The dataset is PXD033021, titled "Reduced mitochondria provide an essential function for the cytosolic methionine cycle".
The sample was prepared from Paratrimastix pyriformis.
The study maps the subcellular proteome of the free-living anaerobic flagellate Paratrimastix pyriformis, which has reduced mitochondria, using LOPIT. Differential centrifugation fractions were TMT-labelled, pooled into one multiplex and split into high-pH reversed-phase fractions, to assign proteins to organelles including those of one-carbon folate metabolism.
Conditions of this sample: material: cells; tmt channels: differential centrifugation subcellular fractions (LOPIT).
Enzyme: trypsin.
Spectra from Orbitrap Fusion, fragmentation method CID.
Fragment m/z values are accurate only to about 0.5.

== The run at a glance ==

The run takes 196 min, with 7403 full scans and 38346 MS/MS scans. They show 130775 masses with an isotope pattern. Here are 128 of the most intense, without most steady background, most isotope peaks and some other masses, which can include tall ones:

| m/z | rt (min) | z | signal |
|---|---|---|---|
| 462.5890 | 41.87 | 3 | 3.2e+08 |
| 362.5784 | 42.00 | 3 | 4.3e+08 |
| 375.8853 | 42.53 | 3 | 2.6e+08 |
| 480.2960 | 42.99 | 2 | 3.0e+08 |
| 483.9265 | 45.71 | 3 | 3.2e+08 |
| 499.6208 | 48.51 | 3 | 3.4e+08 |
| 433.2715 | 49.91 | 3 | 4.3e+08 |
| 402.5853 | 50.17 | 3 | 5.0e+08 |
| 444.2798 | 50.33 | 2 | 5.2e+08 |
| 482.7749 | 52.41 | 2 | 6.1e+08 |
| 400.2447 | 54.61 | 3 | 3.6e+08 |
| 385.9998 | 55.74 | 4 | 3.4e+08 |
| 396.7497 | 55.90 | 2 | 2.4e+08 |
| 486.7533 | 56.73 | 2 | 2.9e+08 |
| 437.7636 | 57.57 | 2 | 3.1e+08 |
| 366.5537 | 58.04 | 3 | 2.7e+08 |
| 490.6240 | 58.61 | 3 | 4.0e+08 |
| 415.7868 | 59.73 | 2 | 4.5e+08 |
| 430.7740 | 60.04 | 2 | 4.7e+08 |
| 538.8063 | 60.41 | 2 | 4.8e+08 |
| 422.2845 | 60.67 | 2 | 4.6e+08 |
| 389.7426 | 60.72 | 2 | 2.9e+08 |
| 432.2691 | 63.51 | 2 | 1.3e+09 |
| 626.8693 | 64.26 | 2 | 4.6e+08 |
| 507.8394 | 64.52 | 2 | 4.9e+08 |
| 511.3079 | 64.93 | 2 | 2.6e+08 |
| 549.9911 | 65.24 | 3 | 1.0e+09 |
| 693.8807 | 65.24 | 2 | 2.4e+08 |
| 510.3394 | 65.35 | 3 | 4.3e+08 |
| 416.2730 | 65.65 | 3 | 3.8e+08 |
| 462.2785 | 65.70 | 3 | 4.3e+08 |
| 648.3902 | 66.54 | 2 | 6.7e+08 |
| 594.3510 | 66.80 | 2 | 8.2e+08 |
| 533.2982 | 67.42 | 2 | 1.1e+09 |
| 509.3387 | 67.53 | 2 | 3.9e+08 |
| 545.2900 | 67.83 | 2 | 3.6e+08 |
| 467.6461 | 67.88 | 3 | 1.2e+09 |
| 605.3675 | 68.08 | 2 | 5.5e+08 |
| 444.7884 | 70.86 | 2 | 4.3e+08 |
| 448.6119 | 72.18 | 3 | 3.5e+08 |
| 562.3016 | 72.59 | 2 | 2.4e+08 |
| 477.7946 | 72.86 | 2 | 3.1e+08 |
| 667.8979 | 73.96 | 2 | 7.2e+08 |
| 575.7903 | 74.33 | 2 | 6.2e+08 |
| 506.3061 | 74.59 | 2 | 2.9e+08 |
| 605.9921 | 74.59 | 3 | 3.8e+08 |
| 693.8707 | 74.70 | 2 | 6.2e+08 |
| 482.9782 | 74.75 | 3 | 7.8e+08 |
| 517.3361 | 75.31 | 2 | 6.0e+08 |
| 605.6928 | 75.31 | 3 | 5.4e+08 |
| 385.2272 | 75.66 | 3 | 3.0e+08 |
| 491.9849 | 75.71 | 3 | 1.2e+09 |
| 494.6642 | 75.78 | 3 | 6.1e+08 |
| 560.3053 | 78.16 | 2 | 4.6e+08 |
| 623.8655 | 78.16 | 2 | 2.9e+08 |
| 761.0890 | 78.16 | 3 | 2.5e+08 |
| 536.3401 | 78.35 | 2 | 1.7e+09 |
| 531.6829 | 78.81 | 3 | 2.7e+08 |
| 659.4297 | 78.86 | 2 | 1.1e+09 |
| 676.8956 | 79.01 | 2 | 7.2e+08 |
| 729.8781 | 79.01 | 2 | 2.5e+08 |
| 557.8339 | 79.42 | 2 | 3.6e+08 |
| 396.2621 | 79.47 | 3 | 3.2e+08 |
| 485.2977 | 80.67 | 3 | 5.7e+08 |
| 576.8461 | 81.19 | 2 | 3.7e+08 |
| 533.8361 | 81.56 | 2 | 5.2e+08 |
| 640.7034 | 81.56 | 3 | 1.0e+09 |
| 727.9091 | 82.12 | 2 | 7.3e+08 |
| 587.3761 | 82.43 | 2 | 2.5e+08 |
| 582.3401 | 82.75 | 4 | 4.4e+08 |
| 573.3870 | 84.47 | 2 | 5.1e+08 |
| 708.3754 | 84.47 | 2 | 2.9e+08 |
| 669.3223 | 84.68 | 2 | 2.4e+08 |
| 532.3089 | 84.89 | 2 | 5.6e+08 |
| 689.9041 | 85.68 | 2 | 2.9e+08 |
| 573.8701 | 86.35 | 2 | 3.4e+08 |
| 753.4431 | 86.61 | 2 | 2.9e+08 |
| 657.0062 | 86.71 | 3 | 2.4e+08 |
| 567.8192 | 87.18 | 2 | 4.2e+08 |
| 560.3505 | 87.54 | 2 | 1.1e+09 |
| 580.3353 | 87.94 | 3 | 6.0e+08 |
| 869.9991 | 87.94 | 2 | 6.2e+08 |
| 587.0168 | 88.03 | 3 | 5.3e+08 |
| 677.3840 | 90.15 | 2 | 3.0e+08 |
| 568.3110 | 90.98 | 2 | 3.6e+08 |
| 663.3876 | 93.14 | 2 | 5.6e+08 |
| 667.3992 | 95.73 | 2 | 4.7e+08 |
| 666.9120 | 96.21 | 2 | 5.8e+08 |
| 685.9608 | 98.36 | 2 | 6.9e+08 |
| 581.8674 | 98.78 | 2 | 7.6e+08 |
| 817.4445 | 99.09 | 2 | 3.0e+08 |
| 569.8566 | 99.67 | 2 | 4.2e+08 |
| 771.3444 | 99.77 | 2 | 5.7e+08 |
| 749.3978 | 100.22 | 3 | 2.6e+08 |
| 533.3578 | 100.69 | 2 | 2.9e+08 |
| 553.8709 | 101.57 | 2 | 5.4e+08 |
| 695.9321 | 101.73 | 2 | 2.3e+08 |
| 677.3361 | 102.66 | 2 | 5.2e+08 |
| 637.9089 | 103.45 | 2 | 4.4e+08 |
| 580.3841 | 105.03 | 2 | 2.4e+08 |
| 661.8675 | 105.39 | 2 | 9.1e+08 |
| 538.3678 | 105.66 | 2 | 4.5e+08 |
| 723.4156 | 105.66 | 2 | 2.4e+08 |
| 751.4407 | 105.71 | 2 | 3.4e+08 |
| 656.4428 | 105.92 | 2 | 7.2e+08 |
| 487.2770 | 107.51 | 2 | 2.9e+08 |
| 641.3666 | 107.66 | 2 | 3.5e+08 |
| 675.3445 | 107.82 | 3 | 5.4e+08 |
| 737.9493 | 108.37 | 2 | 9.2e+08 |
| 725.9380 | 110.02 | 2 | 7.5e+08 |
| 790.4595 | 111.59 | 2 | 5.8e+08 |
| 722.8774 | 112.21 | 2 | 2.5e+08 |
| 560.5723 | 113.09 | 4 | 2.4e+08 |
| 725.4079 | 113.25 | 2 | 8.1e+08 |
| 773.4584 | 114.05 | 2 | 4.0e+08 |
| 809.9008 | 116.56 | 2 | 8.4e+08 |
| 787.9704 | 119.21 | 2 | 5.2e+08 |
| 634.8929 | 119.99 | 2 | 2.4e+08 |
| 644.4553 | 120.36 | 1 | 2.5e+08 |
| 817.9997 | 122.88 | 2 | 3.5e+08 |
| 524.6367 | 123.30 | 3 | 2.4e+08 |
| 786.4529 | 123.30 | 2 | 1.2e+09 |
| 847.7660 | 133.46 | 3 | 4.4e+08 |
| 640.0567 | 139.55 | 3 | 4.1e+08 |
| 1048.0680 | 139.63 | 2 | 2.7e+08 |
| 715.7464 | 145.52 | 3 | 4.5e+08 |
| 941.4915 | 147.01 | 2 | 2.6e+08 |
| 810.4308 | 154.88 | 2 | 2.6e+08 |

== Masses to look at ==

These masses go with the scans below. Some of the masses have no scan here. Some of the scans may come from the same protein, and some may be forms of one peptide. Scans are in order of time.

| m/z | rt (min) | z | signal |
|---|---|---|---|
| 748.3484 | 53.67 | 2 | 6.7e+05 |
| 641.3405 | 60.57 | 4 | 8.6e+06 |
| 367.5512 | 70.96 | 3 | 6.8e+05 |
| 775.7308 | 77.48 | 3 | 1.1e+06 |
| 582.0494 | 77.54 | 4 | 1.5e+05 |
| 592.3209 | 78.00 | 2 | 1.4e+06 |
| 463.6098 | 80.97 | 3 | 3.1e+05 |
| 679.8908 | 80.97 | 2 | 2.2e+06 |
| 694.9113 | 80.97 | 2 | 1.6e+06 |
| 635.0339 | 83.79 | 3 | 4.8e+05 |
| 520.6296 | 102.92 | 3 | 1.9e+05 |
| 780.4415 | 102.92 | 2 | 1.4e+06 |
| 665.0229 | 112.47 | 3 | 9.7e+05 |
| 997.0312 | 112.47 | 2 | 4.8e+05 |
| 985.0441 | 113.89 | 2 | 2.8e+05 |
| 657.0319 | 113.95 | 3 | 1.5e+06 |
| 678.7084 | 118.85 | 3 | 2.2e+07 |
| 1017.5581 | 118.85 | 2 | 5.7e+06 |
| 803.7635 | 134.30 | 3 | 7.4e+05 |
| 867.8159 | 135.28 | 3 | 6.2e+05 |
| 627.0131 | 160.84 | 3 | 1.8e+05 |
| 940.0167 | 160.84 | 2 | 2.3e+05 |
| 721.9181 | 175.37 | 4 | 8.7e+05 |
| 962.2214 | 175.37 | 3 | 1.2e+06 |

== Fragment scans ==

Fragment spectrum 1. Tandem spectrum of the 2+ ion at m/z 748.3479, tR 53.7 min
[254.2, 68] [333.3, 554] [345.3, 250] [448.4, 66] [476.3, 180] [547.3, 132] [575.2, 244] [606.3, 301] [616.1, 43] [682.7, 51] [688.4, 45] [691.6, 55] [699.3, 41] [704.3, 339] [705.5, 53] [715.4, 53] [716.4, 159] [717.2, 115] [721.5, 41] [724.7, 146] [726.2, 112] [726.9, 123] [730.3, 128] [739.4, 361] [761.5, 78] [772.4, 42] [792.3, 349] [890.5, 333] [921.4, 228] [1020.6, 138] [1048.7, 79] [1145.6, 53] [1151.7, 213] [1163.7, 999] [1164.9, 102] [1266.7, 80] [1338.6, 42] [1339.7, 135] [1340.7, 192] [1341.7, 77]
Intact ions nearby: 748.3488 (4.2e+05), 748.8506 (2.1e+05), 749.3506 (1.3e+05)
Ranked matches: {"(tmt)-DMVEGEGTDGTR": 0.99}
From: Ankyrin repeat protein (PAPYR_10248, A0ABQ8U6B9)
Peaks accounted for:
333.3  y3
345.3  b1
476.3  b2
547.3  a3
575.2  b3
606.3  y6
704.3  b4
739.4  prec-18^2
761.5  b5
792.3  y8
890.5  b6
921.4  y9
1020.6  y10
1048.7  b8
1145.6  b9-18
1151.7  y11
1163.7  b9

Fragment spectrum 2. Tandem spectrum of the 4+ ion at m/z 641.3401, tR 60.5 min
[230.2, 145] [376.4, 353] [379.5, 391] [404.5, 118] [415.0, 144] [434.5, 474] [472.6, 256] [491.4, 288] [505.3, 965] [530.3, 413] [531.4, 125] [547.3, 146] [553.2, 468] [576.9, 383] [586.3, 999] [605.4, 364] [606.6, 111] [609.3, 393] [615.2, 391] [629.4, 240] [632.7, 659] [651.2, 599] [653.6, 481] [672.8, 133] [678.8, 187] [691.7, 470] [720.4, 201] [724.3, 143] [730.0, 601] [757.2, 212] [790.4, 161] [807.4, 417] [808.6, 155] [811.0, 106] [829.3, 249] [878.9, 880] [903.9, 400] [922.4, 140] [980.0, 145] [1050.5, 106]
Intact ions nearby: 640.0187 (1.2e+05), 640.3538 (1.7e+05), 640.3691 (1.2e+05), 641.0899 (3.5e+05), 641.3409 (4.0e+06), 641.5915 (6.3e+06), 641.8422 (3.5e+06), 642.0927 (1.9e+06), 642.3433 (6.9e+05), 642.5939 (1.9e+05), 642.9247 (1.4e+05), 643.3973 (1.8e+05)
Ranked matches: {"(tmt)-YHVQADK(tmt)PDSGVSDNDK(tmt)": 0.99}
From: WSKP1 protein (PAPYR_6007, A0ABQ8UGE2)
Peaks accounted for:
376.4  y1
379.5  b4^2
404.5  y5^2
415.0  b5^2
491.4  y2
505.3  b9^3
530.3  b2
531.4  b2+i
553.2  b11^3
586.3  b12^3
605.4  y3
606.6  y3+i
615.2  b13^3
629.4  b3
651.2  b7^2
653.6  b14^3
678.8  y15^3
691.7  b15^3
720.4  y4
730.0  b16^3
757.2  b9^2
790.4  y5-17
807.4  y5
808.6  y5+i
829.3  b11^2
878.9  b12^2
903.9  y13^2
922.4  b13^2
980.0  b14^2
1050.5  y8

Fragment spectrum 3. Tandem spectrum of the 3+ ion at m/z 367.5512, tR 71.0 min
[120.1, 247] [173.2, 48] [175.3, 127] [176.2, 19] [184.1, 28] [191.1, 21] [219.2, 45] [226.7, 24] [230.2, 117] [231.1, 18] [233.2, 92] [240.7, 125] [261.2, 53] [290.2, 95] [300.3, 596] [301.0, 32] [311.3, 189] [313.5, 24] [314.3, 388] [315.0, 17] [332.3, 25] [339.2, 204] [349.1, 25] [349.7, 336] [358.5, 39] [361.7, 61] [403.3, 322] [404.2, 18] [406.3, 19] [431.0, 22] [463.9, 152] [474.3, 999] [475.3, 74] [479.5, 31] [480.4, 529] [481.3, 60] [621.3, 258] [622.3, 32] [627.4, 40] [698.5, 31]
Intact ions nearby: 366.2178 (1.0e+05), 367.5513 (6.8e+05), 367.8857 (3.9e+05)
Ranked matches: {"(tmt)-HLFALDR": 0.99}
From: Ankyrin repeat protein (PAPYR_10248, A0ABQ8U6B9)
Peaks accounted for:
120.1  imm. F
175.3  y1
184.1  b1^2
240.7  b2^2
290.2  y2
311.3  y5^2
314.3  b3^2
339.2  a1
349.7  b4^2
403.3  y3
404.2  y3+i
463.9  b6^2
474.3  y4
475.3  y4+i
480.4  b2
481.3  b2+i
621.3  y5
622.3  y5+i
627.4  b3
698.5  b4

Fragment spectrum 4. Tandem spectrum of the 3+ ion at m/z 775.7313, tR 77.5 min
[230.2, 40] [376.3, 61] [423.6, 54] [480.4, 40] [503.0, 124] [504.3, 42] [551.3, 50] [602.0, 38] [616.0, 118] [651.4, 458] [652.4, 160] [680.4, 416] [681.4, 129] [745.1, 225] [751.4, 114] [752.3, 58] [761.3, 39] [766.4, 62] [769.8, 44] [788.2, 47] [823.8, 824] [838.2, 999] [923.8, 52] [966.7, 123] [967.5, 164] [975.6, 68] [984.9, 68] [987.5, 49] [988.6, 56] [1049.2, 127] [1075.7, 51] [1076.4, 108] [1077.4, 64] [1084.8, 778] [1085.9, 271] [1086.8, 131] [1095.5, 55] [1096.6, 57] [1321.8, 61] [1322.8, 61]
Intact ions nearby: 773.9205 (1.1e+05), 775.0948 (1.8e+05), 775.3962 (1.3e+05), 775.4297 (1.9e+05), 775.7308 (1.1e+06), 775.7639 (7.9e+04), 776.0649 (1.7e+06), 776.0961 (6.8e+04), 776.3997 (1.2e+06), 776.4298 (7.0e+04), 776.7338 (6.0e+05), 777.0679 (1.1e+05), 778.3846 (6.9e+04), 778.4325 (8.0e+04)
Ranked matches: {"(tmt)-YSAEAPRPEEEADFQK(tmt)": 0.99}
From: Palmitoyltransferase (PAPYR_4221, A0ABQ8UKT7)
Peaks accounted for:
376.3  y1
480.4  b2
503.0  b7^2
504.3  y2
616.0  b9^2
651.4  y3
652.4  y3+i
680.4  b4 or b10^2
745.1  b11^2
751.4  b5
752.3  b5+i
766.4  y4
769.8  prec-18^3
788.2  y11^2
823.8  y12^2
838.2  b13^2
923.8  y14^2
966.7  y6 or b15-18^2
975.6  b15^2
987.5  b7-17
1095.5  y7
1321.8  y9
1322.8  y9+i

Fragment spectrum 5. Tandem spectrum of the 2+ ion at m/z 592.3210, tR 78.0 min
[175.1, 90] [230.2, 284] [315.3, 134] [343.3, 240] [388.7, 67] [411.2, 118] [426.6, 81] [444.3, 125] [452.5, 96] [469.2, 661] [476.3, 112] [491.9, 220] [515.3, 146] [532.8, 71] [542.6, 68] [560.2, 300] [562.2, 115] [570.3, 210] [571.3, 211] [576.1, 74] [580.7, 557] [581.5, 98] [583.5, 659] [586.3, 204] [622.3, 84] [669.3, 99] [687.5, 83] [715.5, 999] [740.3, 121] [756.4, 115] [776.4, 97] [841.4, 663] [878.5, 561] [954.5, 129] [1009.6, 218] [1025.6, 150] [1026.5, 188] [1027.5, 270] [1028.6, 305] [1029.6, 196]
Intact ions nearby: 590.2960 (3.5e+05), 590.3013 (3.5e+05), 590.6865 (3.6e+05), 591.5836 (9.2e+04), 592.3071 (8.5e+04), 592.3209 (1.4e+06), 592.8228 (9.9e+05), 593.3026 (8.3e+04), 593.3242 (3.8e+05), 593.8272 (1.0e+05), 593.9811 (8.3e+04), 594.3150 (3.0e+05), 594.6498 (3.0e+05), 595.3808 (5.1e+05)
Ranked matches: {"(tmt)-ITAAEYMR": 0.99}
From: Autophagy-related protein 16 domain-containing protein (PAPYR_624, A0ABQ8UU22)
Peaks accounted for:
175.1  y1
315.3  a1
343.3  b1
444.3  b2
469.2  y3
515.3  b3
583.5  prec-18^2
586.3  b4
669.3  y5
715.5  b5
740.3  y6
841.4  y7
878.5  b6
1009.6  b7

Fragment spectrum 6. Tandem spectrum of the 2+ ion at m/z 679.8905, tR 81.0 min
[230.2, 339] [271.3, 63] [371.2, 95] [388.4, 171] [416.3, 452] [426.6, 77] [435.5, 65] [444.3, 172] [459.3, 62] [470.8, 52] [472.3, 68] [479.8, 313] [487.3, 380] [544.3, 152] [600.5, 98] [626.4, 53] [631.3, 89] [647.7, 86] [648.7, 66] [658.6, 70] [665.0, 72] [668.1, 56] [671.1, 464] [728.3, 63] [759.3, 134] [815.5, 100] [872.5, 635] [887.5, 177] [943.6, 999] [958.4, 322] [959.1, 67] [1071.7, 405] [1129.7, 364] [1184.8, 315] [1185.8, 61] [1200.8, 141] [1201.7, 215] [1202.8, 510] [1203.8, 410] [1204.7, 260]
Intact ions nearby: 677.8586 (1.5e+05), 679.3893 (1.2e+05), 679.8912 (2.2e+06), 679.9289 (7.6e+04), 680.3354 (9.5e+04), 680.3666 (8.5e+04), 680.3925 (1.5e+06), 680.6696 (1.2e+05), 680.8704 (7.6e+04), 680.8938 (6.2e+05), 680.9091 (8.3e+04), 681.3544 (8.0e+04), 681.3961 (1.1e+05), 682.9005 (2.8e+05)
Ranked matches: {"(tmt)-WAGSQQAIIR": 0.99}
From: Uncharacterized protein (PAPYR_1757, A0ABQ8UWB6)
Peaks accounted for:
271.3  y2-17
388.4  a1
416.3  b1
459.3  a2
472.3  y4
487.3  b2
544.3  b3
600.5  y5
631.3  b4
671.1  prec-18^2
728.3  y6
759.3  b5
815.5  y7
872.5  y8
887.5  b6
943.6  y9
958.4  b7
1071.7  b8
1184.8  b9
1185.8  b9+i

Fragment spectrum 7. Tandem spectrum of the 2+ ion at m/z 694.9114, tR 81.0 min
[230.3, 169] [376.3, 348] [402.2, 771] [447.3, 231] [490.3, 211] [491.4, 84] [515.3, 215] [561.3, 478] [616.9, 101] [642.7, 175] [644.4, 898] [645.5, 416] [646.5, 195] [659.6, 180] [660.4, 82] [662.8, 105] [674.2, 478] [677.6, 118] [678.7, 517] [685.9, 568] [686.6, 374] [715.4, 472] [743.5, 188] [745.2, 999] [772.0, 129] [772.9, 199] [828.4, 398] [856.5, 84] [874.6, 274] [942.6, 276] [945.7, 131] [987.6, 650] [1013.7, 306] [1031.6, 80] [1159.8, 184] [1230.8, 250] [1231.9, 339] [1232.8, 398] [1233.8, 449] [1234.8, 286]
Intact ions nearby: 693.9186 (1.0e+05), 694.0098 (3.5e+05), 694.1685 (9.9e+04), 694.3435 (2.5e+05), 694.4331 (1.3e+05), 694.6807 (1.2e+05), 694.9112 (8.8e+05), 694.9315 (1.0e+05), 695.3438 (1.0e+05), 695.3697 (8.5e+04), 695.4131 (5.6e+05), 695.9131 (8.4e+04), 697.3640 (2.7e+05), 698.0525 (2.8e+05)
Ranked matches: {"(tmt)-GDLEAINAK(tmt)": 0.99}
From: Uncharacterized protein (PAPYR_1757, A0ABQ8UWB6)
Peaks accounted for:
376.3  y1
402.2  b2
447.3  y2
515.3  b3
561.3  y3
644.4  b4
645.5  b4+i
674.2  y4
685.9  prec-18^2
715.4  b5
745.2  y5
828.4  b6
856.5  y6-18
874.6  y6
942.6  b7
987.6  y7
1013.7  b8

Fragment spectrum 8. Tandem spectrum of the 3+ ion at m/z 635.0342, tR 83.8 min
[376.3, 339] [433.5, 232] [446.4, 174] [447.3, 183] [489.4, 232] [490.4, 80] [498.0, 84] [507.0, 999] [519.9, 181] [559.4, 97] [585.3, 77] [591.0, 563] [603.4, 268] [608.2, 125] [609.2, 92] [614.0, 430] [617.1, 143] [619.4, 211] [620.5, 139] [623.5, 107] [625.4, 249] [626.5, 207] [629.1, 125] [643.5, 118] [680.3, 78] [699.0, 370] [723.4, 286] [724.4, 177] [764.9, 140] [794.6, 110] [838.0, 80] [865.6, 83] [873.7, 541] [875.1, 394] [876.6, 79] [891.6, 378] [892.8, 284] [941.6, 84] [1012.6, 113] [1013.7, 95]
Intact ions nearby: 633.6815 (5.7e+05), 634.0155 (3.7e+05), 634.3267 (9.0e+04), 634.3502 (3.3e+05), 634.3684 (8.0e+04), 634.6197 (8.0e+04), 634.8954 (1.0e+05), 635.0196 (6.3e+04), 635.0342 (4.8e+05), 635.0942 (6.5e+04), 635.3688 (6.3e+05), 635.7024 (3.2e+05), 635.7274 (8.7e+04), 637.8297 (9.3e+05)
Ranked matches: {"(tmt)-LHTVGQM(ox)PASFIK(tmt)": 0.99}
From: Nucleolar protein 16 (PAPYR_10431, A0ABQ8U613)
Peaks accounted for:
376.3  y1
433.5  b6^2
446.4  y6^2
489.4  y2
490.4  y2+i
498.0  b7-18^2
507.0  b7^2
519.9  y7^2
591.0  b9^2
619.4  y3-17
625.4  b10-18^2
629.1  prec-18^3
680.3  b4
699.0  b11-18^2
723.4  y4
764.9  b12^2
794.6  y5
865.6  b6
891.6  y6
1012.6  b7

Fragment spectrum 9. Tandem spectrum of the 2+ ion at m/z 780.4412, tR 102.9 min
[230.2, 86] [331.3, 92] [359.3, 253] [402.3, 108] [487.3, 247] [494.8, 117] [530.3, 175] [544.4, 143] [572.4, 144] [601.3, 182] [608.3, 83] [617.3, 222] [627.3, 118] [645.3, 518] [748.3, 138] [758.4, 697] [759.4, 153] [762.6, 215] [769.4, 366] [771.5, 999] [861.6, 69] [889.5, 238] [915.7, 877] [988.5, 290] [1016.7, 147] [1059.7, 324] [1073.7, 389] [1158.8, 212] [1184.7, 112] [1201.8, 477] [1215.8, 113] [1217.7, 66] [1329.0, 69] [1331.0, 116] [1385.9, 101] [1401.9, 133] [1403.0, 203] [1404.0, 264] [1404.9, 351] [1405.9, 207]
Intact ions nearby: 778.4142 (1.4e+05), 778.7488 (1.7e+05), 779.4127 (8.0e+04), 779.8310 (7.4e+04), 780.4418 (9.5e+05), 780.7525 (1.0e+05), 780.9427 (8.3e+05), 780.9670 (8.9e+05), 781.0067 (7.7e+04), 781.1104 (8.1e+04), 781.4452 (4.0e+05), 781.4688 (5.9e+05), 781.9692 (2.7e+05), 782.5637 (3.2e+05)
Ranked matches: {"(tmt)-EQGTPFVAVGLGR": 0.99}
From: Histidine kinase (PAPYR_3615, A0ABQ8UM18)
Peaks accounted for:
331.3  a1
359.3  b1
402.3  y4
487.3  b2
544.4  b3
572.4  y6
601.3  y12^2
617.3  a4
627.3  b4-18
645.3  b4
771.5  prec-18^2
861.6  a6
889.5  b6
915.7  y9
988.5  b7
1016.7  y10
1059.7  b8
1073.7  y11
1158.8  b9
1184.7  y12-17
1201.8  y12
1215.8  b10
1329.0  b11
1385.9  b12

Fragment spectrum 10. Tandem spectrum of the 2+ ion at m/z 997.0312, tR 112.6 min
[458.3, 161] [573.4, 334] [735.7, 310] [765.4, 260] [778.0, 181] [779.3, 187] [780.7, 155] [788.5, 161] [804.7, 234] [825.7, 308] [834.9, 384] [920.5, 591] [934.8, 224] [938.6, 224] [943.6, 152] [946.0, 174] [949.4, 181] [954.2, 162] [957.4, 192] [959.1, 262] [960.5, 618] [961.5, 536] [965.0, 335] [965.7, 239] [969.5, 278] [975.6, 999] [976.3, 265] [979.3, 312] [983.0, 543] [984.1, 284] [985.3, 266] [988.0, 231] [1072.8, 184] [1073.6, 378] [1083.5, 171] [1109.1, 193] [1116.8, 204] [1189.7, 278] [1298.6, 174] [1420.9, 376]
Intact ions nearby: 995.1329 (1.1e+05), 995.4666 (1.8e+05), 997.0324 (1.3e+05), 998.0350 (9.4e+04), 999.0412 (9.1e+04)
Ranked matches: {"(tmt)-VEDFEAPGDESVLK(tmt)": 0.90}
From: Zinc finger protein DZIP1 (PAPYR_6744, A0ABQ8UIG6)
Peaks accounted for:
458.3  b2
573.4  b3
804.7  y5
920.5  b6
988.0  prec-18^2
1073.6  y8
1189.7  b9
1420.9  y11

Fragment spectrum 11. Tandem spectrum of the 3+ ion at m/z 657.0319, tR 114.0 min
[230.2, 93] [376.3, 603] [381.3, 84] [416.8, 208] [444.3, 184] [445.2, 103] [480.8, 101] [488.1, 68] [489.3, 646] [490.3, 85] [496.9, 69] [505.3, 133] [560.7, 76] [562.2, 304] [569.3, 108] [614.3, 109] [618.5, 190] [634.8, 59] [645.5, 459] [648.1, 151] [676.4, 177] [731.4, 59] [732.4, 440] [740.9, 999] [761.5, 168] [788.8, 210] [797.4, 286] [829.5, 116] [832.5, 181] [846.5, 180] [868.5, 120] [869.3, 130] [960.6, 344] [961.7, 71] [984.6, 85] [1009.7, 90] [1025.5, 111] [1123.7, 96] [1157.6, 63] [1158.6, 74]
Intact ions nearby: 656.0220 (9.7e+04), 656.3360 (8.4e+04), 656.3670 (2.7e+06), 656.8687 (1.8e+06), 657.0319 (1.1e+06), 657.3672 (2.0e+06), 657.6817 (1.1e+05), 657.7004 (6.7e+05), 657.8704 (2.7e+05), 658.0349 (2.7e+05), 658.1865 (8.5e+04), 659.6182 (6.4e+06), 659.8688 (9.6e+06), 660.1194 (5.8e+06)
Ranked matches: {"(tmt)-IAAEFAQYNNELK(tmt)": 0.99}
From: Histidine kinase (PAPYR_3615, A0ABQ8UM18)
Peaks accounted for:
376.3  y1
381.3  b5^2
416.8  b6^2
480.8  b7^2
489.3  y2
490.3  y2+i
505.3  y6^2
562.2  b8^2
569.3  y7^2
614.3  b4
618.5  y3
676.4  b10^2
732.4  y4
740.9  b11^2
761.5  b5
797.4  b12^2
829.5  y5-17
832.5  b6
846.5  y5
960.6  b7
961.7  b7+i
1009.7  y6
1123.7  b8

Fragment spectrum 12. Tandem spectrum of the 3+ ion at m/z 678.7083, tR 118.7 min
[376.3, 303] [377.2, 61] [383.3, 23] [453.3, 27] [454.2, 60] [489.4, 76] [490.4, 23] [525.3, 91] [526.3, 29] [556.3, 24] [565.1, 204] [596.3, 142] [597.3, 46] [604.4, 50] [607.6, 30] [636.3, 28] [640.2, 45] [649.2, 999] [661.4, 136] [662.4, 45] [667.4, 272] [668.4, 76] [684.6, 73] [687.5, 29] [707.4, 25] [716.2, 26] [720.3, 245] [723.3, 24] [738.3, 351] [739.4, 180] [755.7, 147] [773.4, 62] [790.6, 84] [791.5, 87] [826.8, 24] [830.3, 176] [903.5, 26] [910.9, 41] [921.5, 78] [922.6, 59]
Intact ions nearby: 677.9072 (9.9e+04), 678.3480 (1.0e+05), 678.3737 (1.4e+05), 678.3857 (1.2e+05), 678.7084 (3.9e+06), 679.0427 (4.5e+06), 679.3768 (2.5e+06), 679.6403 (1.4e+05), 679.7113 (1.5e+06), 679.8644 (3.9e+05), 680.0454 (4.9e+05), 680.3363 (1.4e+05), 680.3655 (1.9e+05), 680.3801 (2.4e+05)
Ranked matches: {"(ac)-ATPAAAAAAPAPQLEGDIK(tmt)": 0.99}
From: WSKP1 protein (PAPYR_6007, A0ABQ8UGE2)
Peaks accounted for:
376.3  y1
377.2  y1+i
383.3  b4
454.2  b5
489.4  y2
490.4  y2+i
525.3  b6
526.3  b6+i
565.1  y8^2
596.3  b7
597.3  b7+i
604.4  y3
649.2  y10^2
661.4  y4
662.4  y4+i
667.4  b8
668.4  b8+i
684.6  y11^2
687.5  b15^2
720.3  y12^2 or b9-18
738.3  b9
739.4  b9+i
755.7  y13^2
790.6  y5
830.3  b18^2
903.5  y6

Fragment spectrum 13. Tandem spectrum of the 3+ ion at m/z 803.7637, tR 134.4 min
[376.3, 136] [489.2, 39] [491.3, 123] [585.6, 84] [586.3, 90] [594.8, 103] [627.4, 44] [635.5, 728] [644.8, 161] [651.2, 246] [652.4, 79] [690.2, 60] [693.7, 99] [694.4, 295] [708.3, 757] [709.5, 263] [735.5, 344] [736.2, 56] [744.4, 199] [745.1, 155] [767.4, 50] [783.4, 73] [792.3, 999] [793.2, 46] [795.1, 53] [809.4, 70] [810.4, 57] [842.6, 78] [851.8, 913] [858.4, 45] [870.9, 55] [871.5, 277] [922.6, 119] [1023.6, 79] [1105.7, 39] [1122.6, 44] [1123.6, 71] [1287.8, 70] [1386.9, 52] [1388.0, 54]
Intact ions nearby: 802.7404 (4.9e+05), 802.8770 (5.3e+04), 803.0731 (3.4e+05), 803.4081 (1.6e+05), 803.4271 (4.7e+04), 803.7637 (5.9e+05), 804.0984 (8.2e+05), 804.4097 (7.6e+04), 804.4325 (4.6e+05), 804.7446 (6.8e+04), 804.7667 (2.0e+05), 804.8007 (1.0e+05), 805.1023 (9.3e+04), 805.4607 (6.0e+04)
Ranked matches: {"(tmt)-VWDVETGATVVTLTGC(cam)DK(tmt)": 0.99}
From: Autophagy-related protein 16 domain-containing protein (PAPYR_624, A0ABQ8UU22)
Peaks accounted for:
376.3  y1
491.3  y2
586.3  b9-18^2 or b9-17^2
594.8  b9^2
635.5  b10-18^2
644.8  b10^2
651.2  y3
690.2  y4-18
693.7  b11^2
708.3  y4
709.5  y4+i
735.5  b12-18^2
744.4  b12^2
767.4  y13-18^2
792.3  b13-18^2
809.4  y5
842.6  b14-18^2
851.8  b14^2
858.4  b5
922.6  y6
1023.6  y7
1122.6  y8
1287.8  b10
1386.9  b11
1388.0  b11+i

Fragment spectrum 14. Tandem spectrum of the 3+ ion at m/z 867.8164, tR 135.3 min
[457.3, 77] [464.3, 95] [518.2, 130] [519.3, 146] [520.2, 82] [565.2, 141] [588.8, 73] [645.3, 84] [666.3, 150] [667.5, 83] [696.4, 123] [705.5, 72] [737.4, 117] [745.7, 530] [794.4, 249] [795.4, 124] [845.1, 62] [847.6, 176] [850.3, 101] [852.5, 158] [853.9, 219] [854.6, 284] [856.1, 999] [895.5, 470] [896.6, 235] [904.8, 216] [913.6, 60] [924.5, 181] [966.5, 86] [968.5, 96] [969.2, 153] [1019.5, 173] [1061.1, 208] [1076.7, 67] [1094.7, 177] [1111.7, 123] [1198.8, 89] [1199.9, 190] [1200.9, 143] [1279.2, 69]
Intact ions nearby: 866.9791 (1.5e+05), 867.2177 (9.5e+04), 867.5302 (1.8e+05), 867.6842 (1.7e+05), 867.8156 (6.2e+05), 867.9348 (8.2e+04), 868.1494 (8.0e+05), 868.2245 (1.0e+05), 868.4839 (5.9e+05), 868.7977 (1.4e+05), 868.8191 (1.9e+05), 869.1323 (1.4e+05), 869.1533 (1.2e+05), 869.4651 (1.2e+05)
Ranked matches: {"(tmt)-GGIPLDIPTTLTVQATGATTTTSR": 0.90}
From: Histidine kinase (PAPYR_3615, A0ABQ8UM18)
Peaks accounted for:
457.3  b3
464.3  y4
565.2  y5
666.3  y6
737.4  y7
745.7  b13-18^2
794.4  y8
795.4  y8+i
853.9  y17^2 or b15^2
895.5  b7 or y9
904.8  b16^2
966.5  y10
1019.5  b19^2
1094.7  y11

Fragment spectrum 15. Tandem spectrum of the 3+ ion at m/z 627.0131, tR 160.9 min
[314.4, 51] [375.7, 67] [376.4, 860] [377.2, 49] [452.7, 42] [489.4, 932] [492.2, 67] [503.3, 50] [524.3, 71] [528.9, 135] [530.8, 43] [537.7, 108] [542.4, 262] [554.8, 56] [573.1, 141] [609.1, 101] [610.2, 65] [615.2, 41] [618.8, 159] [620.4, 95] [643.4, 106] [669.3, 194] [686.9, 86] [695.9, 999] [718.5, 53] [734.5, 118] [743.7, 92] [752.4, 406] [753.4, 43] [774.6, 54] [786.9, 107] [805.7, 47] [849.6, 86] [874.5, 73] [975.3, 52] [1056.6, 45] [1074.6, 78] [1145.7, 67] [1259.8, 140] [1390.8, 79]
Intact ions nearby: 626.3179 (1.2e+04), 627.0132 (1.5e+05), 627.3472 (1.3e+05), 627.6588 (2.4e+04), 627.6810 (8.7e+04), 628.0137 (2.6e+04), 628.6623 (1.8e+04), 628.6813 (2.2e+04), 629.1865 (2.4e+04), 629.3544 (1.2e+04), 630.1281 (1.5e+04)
Ranked matches: {"SLLDLTC(cam)ATVANMLK(tmt)": 0.99}
From: WSKP1 protein (PAPYR_6007, A0ABQ8UGE2)
Peaks accounted for:
314.4  b3
376.4  y1
377.2  y1+i
489.4  y2
503.3  y7^2
524.3  b5-18
528.9  b10-18^2
537.7  b10^2
542.4  b5
573.1  b11^2
618.8  y9^2
620.4  y3
643.4  b6
669.3  y10^2
686.9  b13-18^2
695.9  b13^2
734.5  y4
743.7  b14-18^2
752.4  b14^2
774.6  y12-18^2
805.7  y5
874.5  b8
1056.6  b10-18
1074.6  b10
1145.7  b11
1259.8  b12
1390.8  b13

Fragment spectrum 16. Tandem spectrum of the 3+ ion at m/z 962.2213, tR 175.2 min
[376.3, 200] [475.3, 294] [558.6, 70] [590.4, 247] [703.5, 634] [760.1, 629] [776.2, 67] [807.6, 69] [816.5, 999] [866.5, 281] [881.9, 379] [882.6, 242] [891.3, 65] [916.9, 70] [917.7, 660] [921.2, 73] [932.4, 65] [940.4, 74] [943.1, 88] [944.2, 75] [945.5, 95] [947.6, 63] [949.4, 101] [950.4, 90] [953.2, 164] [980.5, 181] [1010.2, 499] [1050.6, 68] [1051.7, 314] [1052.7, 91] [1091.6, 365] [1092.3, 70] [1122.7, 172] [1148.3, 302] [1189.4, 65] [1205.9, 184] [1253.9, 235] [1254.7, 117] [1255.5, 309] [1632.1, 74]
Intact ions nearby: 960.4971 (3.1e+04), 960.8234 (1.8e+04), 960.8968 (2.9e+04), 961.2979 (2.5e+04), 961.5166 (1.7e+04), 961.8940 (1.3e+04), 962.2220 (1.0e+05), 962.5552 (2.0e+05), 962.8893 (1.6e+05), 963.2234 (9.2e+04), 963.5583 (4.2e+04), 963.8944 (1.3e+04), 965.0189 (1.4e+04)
Ranked matches: {"(tmt)-VDK(tmt)ETLFNLIMAANYLDVK(tmt)": 0.99}
From: WSKP1 protein (PAPYR_6007, A0ABQ8UGE2)
Peaks accounted for:
376.3  y1
475.3  y2
590.4  y3
703.5  y4
760.1  b9^2
807.6  b10-18^2
816.5  b10^2
866.5  y5
881.9  b11^2
917.7  b12^2
953.2  b13^2
980.5  y6
1010.2  b14^2
1051.7  y7
1052.7  y7+i
1091.6  b15^2
1122.7  y8
1148.3  b16^2
1205.9  b17^2
1253.9  y9
1254.7  y9+i
1255.5  b18^2
1632.1  b10

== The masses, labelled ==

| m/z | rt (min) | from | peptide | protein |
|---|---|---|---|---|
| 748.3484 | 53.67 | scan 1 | (tmt)-DMVEGEGTDGTR | Ankyrin repeat protein (A0ABQ8U6B9) |
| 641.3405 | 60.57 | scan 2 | (tmt)-YHVQADK(tmt)PDSGVSDNDK(tmt) | WSKP1 protein (A0ABQ8UGE2) |
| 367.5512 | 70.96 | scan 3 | (tmt)-HLFALDR | Ankyrin repeat protein (A0ABQ8U6B9) |
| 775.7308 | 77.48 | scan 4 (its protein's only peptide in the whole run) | (tmt)-YSAEAPRPEEEADFQK(tmt) | Palmitoyltransferase (A0ABQ8UKT7) (rests on one peptide) |
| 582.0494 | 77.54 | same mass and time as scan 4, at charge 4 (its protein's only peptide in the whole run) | (tmt)-YSAEAPRPEEEADFQK(tmt) | Palmitoyltransferase (A0ABQ8UKT7) (rests on one peptide) |
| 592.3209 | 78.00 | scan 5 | (tmt)-ITAAEYMR | Autophagy-related protein 16 domain-containing protein (A0ABQ8UU22) |
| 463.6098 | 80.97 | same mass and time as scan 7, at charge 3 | (tmt)-GDLEAINAK(tmt) | Uncharacterized protein (A0ABQ8UWB6) |
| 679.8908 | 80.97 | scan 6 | (tmt)-WAGSQQAIIR | Uncharacterized protein (A0ABQ8UWB6) |
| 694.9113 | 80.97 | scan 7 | (tmt)-GDLEAINAK(tmt) | Uncharacterized protein (A0ABQ8UWB6) |
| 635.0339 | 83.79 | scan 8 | (tmt)-LHTVGQM(ox)PASFIK(tmt) | Nucleolar protein 16 (A0ABQ8U613) |
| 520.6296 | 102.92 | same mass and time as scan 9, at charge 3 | (tmt)-EQGTPFVAVGLGR | Histidine kinase (A0ABQ8UM18) |
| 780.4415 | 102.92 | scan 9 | (tmt)-EQGTPFVAVGLGR | Histidine kinase (A0ABQ8UM18) |
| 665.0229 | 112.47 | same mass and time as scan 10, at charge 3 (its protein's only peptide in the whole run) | (tmt)-VEDFEAPGDESVLK(tmt) | Zinc finger protein DZIP1 (A0ABQ8UIG6) (rests on one peptide) |
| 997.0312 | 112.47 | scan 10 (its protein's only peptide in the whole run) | (tmt)-VEDFEAPGDESVLK(tmt) | Zinc finger protein DZIP1 (A0ABQ8UIG6) (rests on one peptide) |
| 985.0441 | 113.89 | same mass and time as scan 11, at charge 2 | (tmt)-IAAEFAQYNNELK(tmt) | Histidine kinase (A0ABQ8UM18) |
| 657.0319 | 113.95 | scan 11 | (tmt)-IAAEFAQYNNELK(tmt) | Histidine kinase (A0ABQ8UM18) |
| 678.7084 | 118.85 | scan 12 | (ac)-ATPAAAAAAPAPQLEGDIK(tmt) | WSKP1 protein (A0ABQ8UGE2) |
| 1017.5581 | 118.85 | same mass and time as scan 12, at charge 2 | (ac)-ATPAAAAAAPAPQLEGDIK(tmt) | WSKP1 protein (A0ABQ8UGE2) |
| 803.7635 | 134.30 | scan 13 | (tmt)-VWDVETGATVVTLTGC(cam)DK(tmt) | Autophagy-related protein 16 domain-containing protein (A0ABQ8UU22) |
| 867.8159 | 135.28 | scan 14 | (tmt)-GGIPLDIPTTLTVQATGATTTTSR | Histidine kinase (A0ABQ8UM18) |
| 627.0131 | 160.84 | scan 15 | SLLDLTC(cam)ATVANMLK(tmt) | WSKP1 protein (A0ABQ8UGE2) |
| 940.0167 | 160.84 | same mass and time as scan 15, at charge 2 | SLLDLTC(cam)ATVANMLK(tmt) | WSKP1 protein (A0ABQ8UGE2) |
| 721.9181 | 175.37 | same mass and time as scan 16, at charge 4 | (tmt)-VDK(tmt)ETLFNLIMAANYLDVK(tmt) | WSKP1 protein (A0ABQ8UGE2) |
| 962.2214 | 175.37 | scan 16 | (tmt)-VDK(tmt)ETLFNLIMAANYLDVK(tmt) | WSKP1 protein (A0ABQ8UGE2) |

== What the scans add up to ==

- Scans 1 and 3: 2 peptides of Ankyrin repeat protein (PAPYR_10248, A0ABQ8U6B9). These scans cover residues 192-198 and 328-339 of its 766 residues.
- Scans 2, 12, 15 and 16: 4 peptides of WSKP1 protein (PAPYR_6007, A0ABQ8UGE2). These scans cover residues 2-20, 74-90 and 100-133 of its 167 residues.
- Scans 5 and 13: 2 peptides of Autophagy-related protein 16 domain-containing protein (PAPYR_624, A0ABQ8UU22). These scans cover residues 233-250 and 294-301 of its 496 residues.
- Scans 6 and 7: 2 peptides of Uncharacterized protein (PAPYR_1757, A0ABQ8UWB6). These scans cover residues 310-319 and 641-649 of its 712 residues.
- Scans 9, 11 and 14: 3 peptides of Histidine kinase (PAPYR_3615, A0ABQ8UM18). These scans cover residues 929-954 and 1060-1083 of its 1220 residues.